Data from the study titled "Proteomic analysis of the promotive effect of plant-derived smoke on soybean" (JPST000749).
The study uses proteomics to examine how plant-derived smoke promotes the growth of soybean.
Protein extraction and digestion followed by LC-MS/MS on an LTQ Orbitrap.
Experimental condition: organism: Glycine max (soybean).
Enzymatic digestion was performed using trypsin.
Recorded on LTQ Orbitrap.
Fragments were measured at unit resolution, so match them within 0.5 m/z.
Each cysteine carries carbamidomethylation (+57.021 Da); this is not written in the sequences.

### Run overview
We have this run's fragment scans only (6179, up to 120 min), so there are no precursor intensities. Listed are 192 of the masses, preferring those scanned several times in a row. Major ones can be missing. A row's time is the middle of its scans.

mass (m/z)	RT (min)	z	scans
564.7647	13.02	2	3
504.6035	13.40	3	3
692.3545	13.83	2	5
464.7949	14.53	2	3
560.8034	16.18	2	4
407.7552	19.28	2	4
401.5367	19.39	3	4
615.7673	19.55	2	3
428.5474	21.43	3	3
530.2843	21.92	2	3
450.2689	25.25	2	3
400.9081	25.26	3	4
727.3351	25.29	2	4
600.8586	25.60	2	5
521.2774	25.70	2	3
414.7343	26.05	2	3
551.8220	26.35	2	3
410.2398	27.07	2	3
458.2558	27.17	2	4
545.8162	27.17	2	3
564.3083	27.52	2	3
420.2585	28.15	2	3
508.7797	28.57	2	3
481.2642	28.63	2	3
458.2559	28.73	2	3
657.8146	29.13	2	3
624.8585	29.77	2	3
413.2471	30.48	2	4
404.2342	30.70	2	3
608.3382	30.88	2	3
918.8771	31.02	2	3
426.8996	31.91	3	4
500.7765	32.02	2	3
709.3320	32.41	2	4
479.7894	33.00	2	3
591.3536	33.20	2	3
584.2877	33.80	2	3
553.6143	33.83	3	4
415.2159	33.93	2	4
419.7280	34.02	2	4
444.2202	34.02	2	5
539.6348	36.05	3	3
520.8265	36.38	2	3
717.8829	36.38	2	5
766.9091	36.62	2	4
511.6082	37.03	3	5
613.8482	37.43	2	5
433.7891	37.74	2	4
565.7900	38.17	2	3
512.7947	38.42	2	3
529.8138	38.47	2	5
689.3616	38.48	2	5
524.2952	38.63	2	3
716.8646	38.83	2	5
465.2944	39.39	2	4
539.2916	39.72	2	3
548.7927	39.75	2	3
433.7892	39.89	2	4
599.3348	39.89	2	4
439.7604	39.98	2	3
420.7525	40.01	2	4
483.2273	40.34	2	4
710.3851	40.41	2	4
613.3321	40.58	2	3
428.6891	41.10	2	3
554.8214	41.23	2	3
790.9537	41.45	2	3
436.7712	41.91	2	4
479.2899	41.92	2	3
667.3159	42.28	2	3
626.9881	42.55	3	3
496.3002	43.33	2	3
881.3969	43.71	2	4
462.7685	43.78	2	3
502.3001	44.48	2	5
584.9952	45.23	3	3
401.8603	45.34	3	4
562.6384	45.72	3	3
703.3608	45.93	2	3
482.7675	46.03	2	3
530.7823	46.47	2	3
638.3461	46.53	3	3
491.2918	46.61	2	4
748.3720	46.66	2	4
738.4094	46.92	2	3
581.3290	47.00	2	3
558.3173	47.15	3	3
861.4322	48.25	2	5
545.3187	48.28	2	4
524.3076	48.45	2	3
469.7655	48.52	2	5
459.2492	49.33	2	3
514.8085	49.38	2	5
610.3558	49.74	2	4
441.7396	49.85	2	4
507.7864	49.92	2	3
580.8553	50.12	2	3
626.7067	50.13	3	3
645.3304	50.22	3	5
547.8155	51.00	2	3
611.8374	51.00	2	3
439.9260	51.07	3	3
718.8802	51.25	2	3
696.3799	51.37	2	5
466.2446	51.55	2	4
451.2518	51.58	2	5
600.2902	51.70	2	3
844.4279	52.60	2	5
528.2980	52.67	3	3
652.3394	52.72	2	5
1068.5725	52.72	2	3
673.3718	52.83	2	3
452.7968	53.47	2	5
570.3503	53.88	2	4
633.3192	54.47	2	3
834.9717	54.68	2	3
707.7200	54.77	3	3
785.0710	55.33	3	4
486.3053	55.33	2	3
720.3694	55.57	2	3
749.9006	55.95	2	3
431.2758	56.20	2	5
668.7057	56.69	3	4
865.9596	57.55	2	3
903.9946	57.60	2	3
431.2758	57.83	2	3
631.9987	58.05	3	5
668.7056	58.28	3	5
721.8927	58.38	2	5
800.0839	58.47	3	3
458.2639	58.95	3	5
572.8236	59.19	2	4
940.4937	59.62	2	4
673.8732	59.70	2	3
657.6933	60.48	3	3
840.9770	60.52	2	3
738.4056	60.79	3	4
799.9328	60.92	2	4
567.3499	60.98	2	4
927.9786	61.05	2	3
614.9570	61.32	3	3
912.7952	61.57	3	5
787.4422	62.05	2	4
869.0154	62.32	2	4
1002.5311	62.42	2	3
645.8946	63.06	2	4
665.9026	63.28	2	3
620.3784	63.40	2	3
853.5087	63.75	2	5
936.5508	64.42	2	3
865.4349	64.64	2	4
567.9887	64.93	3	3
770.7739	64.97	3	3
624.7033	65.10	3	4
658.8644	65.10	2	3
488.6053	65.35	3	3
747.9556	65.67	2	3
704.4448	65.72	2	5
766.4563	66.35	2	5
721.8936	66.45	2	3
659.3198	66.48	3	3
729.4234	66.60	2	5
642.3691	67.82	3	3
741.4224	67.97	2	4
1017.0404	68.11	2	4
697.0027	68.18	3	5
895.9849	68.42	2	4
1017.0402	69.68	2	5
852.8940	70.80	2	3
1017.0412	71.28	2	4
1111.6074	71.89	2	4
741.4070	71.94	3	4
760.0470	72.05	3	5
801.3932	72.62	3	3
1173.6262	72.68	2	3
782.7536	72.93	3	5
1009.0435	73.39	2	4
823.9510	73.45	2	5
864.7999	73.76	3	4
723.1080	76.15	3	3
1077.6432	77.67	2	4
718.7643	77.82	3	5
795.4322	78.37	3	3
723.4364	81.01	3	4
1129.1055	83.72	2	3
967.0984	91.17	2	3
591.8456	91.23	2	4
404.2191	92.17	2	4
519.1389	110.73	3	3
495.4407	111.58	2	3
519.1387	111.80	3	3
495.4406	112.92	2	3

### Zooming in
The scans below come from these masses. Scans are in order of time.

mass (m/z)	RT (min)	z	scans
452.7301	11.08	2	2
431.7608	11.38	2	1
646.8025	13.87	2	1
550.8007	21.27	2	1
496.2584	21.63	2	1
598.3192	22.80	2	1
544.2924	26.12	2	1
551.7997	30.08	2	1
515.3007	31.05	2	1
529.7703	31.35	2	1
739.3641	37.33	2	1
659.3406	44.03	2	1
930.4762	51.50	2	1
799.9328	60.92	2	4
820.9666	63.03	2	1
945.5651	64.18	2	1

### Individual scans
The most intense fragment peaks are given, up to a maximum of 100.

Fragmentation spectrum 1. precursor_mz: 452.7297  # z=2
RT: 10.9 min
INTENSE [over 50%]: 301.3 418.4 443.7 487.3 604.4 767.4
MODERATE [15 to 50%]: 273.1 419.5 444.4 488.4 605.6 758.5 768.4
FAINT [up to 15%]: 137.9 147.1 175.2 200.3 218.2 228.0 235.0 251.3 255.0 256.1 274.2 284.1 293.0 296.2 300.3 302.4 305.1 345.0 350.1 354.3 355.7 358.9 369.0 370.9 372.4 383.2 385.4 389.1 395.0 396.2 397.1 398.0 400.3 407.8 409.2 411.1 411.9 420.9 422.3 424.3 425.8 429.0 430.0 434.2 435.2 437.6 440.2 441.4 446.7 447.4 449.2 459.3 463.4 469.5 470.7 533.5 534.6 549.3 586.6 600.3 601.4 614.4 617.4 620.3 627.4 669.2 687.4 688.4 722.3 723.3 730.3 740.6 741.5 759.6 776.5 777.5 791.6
Candidate: HYADLSAK
Confidence: 99%
Peak annotations: 147.1 -> y1, 218.2 -> y2, 301.3 -> b2, 354.3 -> b3-H2O, 400.3 -> y4-H2O, 418.4 -> y4, 419.5 -> y4 iso1, 443.7 -> precursor-H2O^2+, 487.3 -> b4, 488.4 -> b4 iso1, 533.5 -> y5, 534.6 -> y5 iso1, 600.3 -> b5, 604.4 -> y6, 605.6 -> y6 iso1, 687.4 -> b6, 688.4 -> b6 iso1, 740.6 -> b7-H2O, 741.5 -> b7-H2O iso1, 758.5 -> b7, 759.6 -> b7 iso1, 767.4 -> y7, 768.4 -> y7 iso1

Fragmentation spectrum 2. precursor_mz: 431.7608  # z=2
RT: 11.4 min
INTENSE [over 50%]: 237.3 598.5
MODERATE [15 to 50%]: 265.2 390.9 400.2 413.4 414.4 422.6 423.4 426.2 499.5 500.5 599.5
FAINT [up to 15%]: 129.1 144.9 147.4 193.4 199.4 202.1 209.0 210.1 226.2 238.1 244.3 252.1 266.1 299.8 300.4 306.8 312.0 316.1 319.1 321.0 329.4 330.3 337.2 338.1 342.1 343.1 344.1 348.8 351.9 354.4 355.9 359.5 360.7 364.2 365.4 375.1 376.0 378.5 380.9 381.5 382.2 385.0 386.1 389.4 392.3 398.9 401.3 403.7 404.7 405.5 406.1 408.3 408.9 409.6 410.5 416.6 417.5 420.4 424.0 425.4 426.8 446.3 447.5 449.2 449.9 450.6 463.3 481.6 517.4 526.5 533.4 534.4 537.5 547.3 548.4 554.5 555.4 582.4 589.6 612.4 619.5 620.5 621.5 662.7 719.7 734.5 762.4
Candidate: TYVVRPK
Confidence: 99%
Peak annotations: 226.2 -> y2-H2O, 237.3 -> a2, 265.2 -> b2, 364.2 -> b3, 365.4 -> b3 iso1, 400.2 -> y3, 401.3 -> y3 iso1, 422.6 -> precursor-H2O^2+, 463.3 -> b4, 499.5 -> y4, 598.5 -> y5, 599.5 -> y5 iso1, 619.5 -> b5

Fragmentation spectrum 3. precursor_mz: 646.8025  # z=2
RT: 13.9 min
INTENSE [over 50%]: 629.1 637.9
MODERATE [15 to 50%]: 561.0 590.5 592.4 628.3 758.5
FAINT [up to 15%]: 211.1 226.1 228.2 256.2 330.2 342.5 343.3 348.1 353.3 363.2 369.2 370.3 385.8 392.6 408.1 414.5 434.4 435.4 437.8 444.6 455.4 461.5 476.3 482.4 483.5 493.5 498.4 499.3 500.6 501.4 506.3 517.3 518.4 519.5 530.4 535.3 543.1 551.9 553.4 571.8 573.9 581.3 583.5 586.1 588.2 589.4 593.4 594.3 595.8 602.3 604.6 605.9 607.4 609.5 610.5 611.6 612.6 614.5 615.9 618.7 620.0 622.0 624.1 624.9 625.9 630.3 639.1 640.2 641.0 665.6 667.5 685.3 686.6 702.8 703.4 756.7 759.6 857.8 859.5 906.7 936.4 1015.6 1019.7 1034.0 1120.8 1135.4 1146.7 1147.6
Candidate: ATTCTPAPSQMK
Confidence: 99%
Peak annotations: 517.3 -> b5-H2O, 518.4 -> b5-H2O iso1, 535.3 -> b5, 551.9 -> y10-H2O^2+, 561.0 -> y10^2+, 590.5 -> y5, 611.6 -> y11^2+, 637.9 -> precursor-H2O^2+, 685.3 -> b7-H2O, 703.4 -> b7, 758.5 -> y7, 759.6 -> y7 iso1, 859.5 -> y8, 1015.6 -> b10, 1146.7 -> b11, 1147.6 -> b11 iso1

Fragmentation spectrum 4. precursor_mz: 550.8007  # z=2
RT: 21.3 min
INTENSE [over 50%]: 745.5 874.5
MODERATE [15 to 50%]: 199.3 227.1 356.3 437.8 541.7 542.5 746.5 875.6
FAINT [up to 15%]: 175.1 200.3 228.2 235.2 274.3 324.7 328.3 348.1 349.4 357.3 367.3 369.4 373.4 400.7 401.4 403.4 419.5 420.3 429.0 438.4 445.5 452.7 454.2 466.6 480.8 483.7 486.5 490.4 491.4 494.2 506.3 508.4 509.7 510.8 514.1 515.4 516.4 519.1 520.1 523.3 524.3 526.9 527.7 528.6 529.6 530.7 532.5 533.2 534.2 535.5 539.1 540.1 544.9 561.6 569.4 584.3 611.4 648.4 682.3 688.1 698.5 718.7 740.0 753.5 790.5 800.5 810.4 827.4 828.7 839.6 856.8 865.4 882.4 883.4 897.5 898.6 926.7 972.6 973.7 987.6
Candidate: IIEPSASEVR
Confidence: 99%
Peak annotations: 175.1 -> y1, 199.3 -> a2, 227.1 -> b2, 274.3 -> y2, 356.3 -> b3, 357.3 -> b3 iso1, 373.4 -> y7^2+, 403.4 -> y3, 437.8 -> y8^2+, 490.4 -> y4, 491.4 -> y4 iso1, 541.7 -> precursor-H2O^2+, 611.4 -> b6, 745.5 -> y7, 746.5 -> y7 iso1, 827.4 -> b8, 874.5 -> y8, 875.6 -> y8 iso1

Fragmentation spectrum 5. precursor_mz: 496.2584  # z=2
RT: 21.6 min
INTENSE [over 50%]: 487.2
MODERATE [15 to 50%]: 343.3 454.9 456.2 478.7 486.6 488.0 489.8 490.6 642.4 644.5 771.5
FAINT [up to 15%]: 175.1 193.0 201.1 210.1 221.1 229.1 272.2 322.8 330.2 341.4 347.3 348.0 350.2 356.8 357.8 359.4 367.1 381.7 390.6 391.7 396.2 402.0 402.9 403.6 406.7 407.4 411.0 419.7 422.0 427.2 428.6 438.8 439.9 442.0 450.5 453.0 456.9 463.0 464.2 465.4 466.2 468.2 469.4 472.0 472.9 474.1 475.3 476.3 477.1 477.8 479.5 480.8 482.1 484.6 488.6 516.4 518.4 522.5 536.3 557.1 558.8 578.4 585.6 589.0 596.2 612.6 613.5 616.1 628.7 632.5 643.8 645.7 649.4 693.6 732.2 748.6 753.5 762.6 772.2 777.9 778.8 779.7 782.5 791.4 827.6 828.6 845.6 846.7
Candidate: YGEGEIPVK
Confidence: 99%
Peak annotations: 221.1 -> b2, 343.3 -> y3, 350.2 -> b3, 407.4 -> b4, 456.2 -> y4, 487.2 -> precursor-H2O^2+, 536.3 -> b5, 642.4 -> y6, 649.4 -> b6, 771.5 -> y7, 828.6 -> y8, 845.6 -> b8, 846.7 -> b8 iso1

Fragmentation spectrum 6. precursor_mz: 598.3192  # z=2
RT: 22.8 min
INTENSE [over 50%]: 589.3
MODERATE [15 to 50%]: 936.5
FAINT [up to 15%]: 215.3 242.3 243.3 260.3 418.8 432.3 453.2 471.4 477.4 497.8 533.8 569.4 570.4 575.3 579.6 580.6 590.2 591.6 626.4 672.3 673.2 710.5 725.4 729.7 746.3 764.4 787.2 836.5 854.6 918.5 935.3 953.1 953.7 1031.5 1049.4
Candidate: ELVEVGHGDLK
Confidence: 99%
Peak annotations: 260.3 -> y2, 432.3 -> y4, 477.4 -> y9^2+, 569.4 -> y5, 589.3 -> precursor-H2O^2+, 626.4 -> y6, 725.4 -> y7, 764.4 -> b7, 854.6 -> y8, 918.5 -> b9-H2O, 936.5 -> b9, 953.7 -> y9

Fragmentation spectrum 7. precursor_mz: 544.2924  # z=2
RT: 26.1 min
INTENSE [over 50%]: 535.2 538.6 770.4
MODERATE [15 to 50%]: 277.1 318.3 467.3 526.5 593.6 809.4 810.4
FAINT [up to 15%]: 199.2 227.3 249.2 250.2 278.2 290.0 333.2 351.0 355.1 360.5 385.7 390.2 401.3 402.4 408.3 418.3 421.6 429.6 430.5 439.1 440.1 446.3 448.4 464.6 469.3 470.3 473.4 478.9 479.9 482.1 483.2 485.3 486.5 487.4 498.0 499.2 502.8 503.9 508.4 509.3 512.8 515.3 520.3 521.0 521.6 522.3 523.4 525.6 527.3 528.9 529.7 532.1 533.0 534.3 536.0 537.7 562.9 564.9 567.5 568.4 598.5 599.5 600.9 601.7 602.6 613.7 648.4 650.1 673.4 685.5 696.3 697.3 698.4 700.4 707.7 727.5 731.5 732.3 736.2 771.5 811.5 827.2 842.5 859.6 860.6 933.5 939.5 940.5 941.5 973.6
Candidate: GPYPADQVLK
Confidence: 50%
Could also be: GPYPADQVIK (prob. 50%)
These differ only by I and L, which have the same mass.
Peak annotations (best match): 318.3 -> b3, 467.3 -> y8^2+, 487.4 -> y4, 535.2 -> precursor-H2O^2+, 673.4 -> y6, 770.4 -> y7, 771.5 -> y7 iso1, 933.5 -> y8, 941.5 -> b9

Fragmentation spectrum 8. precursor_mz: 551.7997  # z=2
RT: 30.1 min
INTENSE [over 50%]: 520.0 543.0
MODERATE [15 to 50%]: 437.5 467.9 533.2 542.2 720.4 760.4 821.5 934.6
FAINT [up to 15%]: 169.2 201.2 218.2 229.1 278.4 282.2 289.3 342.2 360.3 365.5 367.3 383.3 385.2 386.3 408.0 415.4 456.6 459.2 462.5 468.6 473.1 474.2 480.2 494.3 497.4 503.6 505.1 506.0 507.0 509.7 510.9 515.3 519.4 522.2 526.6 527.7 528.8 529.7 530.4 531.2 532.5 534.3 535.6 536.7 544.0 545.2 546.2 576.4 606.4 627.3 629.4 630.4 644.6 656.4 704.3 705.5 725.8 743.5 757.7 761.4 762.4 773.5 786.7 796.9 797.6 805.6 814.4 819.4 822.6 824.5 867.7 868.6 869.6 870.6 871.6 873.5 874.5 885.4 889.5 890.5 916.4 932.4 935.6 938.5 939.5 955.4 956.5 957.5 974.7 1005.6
Candidate: PALTNM(ox)VAAAK
Confidence: 99%
Peak annotations: 169.2 -> b2, 201.2 -> y2-NH3, 218.2 -> y2, 282.2 -> b3, 289.3 -> y3, 360.3 -> y4, 383.3 -> b4, 467.9 -> y9^2+, 497.4 -> b5, 543.0 -> precursor-H2O^2+, 606.4 -> y6, 627.3 -> b6-NH3, 720.4 -> y7, 743.5 -> b7, 814.4 -> b8, 821.5 -> y8, 822.6 -> y8 iso1, 934.6 -> y9, 935.6 -> y9 iso1, 938.5 -> b10-H2O, 939.5 -> b10-NH3, 956.5 -> b10, 957.5 -> b10 iso1, 1005.6 -> y10

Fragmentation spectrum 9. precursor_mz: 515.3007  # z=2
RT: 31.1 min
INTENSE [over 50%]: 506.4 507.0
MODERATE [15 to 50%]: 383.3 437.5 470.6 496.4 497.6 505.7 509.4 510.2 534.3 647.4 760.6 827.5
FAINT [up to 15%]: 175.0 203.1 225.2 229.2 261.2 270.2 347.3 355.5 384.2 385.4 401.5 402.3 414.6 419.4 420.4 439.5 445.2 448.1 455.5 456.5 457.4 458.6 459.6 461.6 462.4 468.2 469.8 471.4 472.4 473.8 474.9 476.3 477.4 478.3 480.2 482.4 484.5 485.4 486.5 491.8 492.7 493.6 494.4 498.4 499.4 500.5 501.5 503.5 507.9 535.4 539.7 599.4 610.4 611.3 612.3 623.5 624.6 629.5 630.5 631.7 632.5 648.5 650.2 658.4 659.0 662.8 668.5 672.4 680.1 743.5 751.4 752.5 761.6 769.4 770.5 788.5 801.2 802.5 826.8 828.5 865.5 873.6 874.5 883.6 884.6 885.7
Candidate: GVILLDGTNK
Confidence: 99%
Peak annotations: 261.2 -> y2, 270.2 -> b3, 383.3 -> b4, 384.2 -> b4 iso1, 437.5 -> y8^2+, 478.3 -> b5-H2O, 496.4 -> b5, 506.4 -> precursor-H2O^2+, 534.3 -> y5, 535.4 -> y5 iso1, 611.3 -> b6, 612.3 -> b6 iso1, 647.4 -> y6, 648.5 -> y6 iso1, 743.5 -> y7-NH3, 760.6 -> y7, 761.6 -> y7 iso1, 769.4 -> b8, 865.5 -> b9-H2O, 873.6 -> y8, 874.5 -> y8 iso1, 883.6 -> b9

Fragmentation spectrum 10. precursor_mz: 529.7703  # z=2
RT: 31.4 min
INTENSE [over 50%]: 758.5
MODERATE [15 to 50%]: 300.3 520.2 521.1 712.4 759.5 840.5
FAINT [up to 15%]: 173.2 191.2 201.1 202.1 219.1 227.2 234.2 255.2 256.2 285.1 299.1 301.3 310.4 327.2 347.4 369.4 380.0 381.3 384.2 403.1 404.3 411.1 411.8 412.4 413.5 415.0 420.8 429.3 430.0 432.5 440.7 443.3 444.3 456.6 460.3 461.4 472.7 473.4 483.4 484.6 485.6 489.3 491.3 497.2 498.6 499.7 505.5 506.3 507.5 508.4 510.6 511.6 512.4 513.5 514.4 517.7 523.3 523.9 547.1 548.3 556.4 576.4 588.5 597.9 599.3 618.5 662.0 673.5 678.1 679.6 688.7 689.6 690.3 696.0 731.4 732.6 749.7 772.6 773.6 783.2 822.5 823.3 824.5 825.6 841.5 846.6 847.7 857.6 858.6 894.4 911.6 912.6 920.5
Candidate: FAQLSMAYK
Confidence: 99%
Peak annotations: 191.2 -> a2, 201.1 -> b2-H2O, 219.1 -> b2, 300.3 -> y5^2+, 310.4 -> y2, 347.4 -> b3, 381.3 -> y3, 420.8 -> y7^2+, 460.3 -> b4, 461.4 -> b4 iso1, 512.4 -> y4, 513.5 -> y4 iso1, 521.1 -> precursor-H2O^2+, 599.3 -> y5, 712.4 -> y6, 731.4 -> b7-H2O, 732.6 -> b7-H2O iso1, 840.5 -> y7, 841.5 -> y7 iso1, 911.6 -> y8, 912.6 -> b8

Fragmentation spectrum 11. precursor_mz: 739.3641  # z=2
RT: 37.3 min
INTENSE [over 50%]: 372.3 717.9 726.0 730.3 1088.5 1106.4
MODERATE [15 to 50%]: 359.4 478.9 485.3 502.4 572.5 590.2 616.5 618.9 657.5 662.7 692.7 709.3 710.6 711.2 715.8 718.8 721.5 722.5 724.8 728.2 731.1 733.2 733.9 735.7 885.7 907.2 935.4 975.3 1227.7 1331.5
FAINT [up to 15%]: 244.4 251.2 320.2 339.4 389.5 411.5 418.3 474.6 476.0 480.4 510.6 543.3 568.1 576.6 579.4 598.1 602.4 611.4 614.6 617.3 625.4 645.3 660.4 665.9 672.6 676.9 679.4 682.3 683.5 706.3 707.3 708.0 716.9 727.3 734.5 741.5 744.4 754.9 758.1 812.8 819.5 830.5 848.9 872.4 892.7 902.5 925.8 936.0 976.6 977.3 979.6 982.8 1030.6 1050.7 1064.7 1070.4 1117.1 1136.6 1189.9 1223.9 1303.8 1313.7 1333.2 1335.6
Candidate: YSYESLYSLPQK
Confidence: 99%
Peak annotations: 251.2 -> b2, 372.3 -> y3, 485.3 -> y4, 543.3 -> b4, 572.5 -> y5, 614.6 -> y10^2+, 730.3 -> precursor-H2O^2+, 735.7 -> y6, 830.5 -> y7-H2O, 935.4 -> y8, 1064.7 -> y9, 1088.5 -> b9-H2O, 1106.4 -> b9, 1227.7 -> y10, 1331.5 -> b11

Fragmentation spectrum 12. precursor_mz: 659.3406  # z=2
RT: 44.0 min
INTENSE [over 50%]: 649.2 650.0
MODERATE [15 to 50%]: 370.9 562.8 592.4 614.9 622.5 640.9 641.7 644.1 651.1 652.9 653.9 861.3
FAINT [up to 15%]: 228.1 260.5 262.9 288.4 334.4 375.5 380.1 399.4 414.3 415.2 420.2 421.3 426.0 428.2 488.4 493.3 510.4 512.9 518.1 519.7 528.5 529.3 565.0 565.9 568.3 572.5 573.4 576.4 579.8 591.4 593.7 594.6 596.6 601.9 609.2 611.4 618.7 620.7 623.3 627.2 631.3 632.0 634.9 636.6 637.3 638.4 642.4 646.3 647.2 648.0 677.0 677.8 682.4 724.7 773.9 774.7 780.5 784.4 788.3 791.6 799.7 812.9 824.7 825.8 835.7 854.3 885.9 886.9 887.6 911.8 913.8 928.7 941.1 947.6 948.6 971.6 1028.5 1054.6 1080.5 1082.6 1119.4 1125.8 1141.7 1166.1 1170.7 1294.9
Candidate: unknown

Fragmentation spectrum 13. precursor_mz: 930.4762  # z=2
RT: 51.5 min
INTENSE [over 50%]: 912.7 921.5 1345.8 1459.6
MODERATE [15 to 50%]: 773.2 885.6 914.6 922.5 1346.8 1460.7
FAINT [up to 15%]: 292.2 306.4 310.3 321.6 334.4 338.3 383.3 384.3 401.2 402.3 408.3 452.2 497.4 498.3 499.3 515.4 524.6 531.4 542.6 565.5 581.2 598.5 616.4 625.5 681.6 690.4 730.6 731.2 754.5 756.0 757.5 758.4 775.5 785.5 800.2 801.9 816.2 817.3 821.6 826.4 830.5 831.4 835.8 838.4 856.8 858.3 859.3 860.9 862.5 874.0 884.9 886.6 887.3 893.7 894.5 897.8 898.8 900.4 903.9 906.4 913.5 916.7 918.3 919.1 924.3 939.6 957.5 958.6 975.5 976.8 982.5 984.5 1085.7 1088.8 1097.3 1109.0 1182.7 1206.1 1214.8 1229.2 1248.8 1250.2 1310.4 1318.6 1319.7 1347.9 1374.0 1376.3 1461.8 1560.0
Candidate: ISTVNPYTVMETTIYK
Confidence: 99%
Peak annotations: 310.3 -> y2, 383.3 -> b4-H2O, 401.2 -> b4, 497.4 -> b5-H2O, 498.3 -> b5-H2O iso1, 515.4 -> b5, 625.5 -> y5, 754.5 -> y6, 757.5 -> b7-H2O, 775.5 -> b7, 821.6 -> y14-H2O^2+, 830.5 -> y14^2+, 874.0 -> y15^2+, 885.6 -> y7, 886.6 -> y7 iso1, 921.5 -> precursor-H2O^2+, 957.5 -> b9-H2O, 984.5 -> y8, 1085.7 -> y9, 1088.8 -> b10-H2O, 1248.8 -> y10, 1345.8 -> y11, 1346.8 -> y11 iso1, 1459.6 -> y12, 1460.7 -> y12 iso1

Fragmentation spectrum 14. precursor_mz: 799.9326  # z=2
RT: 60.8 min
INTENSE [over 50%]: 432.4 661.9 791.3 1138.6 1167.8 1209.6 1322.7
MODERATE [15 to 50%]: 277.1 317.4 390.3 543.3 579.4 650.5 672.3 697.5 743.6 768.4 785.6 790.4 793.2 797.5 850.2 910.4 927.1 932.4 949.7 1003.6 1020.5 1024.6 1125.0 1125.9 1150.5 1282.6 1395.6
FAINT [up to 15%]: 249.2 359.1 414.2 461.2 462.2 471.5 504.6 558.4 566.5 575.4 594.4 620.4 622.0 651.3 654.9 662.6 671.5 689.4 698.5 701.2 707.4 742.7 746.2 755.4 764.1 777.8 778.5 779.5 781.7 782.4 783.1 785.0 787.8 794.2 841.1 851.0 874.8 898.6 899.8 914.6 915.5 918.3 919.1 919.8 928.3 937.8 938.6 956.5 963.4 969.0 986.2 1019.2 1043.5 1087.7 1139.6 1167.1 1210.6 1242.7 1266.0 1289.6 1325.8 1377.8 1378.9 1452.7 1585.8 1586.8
Candidate: IYLANNLFAFDLGK
Confidence: 99%
Peak annotations: 249.2 -> a2, 277.1 -> b2, 317.4 -> y3, 390.3 -> b3, 414.2 -> y4-H2O, 432.4 -> y4, 461.2 -> b4, 558.4 -> b5-NH3, 575.4 -> b5, 579.4 -> y5, 650.5 -> y6, 651.3 -> y6 iso1, 661.9 -> y12^2+, 671.5 -> b6-H2O, 672.3 -> b6-NH3, 689.4 -> b6, 743.6 -> y13^2+, 779.5 -> y7-H2O, 791.3 -> precursor-H2O^2+, 797.5 -> y7, 910.4 -> y8, 932.4 -> b8-NH3, 949.7 -> b8, 1003.6 -> b9-NH3, 1020.5 -> b9, 1024.6 -> y9, 1138.6 -> y10, 1167.8 -> b10, 1209.6 -> y11, 1210.6 -> y11 iso1, 1282.6 -> b11, 1322.7 -> y12, 1377.8 -> b12-H2O, 1378.9 -> b12-NH3, 1395.6 -> b12, 1452.7 -> b13

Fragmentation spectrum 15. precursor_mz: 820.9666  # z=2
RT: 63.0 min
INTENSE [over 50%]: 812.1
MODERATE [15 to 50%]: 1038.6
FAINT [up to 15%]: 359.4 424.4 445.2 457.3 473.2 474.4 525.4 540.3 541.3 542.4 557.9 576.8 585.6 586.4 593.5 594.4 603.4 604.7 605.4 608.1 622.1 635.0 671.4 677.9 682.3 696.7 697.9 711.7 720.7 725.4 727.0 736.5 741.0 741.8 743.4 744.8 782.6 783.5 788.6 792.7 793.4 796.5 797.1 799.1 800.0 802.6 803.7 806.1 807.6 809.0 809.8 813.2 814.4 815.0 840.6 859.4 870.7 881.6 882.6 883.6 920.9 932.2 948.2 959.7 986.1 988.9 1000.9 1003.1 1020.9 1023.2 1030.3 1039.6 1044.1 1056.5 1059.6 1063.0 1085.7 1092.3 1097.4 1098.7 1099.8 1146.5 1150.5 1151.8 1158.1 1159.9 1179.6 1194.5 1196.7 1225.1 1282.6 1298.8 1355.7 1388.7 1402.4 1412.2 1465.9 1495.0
Candidate: QTIFLPVVGLVDPDK
Confidence: 99%
Peak annotations: 473.2 -> b4-NH3, 586.4 -> b5-NH3, 603.4 -> b5, 743.4 -> y7, 782.6 -> b7-NH3, 812.1 -> precursor-H2O^2+, 881.6 -> b8-NH3, 882.6 -> b8-NH3 iso1, 1038.6 -> y10, 1039.6 -> y10 iso1, 1151.8 -> y11, 1282.6 -> b12, 1298.8 -> y12

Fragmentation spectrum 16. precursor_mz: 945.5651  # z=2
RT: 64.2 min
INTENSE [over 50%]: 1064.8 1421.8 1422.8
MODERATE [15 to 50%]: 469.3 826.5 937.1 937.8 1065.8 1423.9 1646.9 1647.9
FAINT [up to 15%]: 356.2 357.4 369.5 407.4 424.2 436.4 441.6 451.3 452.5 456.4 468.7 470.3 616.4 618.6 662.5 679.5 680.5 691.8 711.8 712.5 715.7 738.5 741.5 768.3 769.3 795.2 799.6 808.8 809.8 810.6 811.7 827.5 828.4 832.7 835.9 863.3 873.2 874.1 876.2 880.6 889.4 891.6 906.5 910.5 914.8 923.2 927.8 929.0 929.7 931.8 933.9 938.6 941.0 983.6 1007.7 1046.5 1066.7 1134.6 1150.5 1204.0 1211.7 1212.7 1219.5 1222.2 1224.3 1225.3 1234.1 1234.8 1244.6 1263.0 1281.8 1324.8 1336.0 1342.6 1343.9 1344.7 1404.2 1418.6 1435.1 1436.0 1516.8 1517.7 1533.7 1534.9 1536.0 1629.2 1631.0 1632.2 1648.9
Candidate: LNQLPLFPQVANVVLPK
Confidence: 99%
Peak annotations: 356.2 -> b3, 451.3 -> b4-H2O, 456.4 -> y4, 469.3 -> b4, 470.3 -> b4 iso1, 662.5 -> b6-NH3, 679.5 -> b6, 711.8 -> y13^2+, 826.5 -> b7, 827.5 -> b7 iso1, 1064.8 -> y10, 1065.8 -> y10 iso1, 1150.5 -> b10, 1211.7 -> y11, 1212.7 -> y11 iso1, 1324.8 -> y12, 1421.8 -> y13, 1422.8 -> y13 iso1, 1516.8 -> b14-NH3, 1534.9 -> y14, 1536.0 -> y14 iso1, 1646.9 -> b15

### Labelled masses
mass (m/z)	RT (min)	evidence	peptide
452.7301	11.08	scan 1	HYADLSAK
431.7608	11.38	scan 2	TYVVRPK
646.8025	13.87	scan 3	ATTCTPAPSQMK
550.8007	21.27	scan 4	IIEPSASEVR
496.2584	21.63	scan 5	YGEGEIPVK
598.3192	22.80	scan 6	ELVEVGHGDLK
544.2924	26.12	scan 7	GPYPADQVLK (I or L uncertain)
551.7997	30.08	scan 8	PALTNM(ox)VAAAK
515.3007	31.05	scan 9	GVILLDGTNK
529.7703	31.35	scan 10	FAQLSMAYK
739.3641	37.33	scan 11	YSYESLYSLPQK
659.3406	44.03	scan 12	no label
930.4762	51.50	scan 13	ISTVNPYTVMETTIYK
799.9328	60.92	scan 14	IYLANNLFAFDLGK
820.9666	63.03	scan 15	QTIFLPVVGLVDPDK
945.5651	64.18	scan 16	LNQLPLFPQVANVVLPK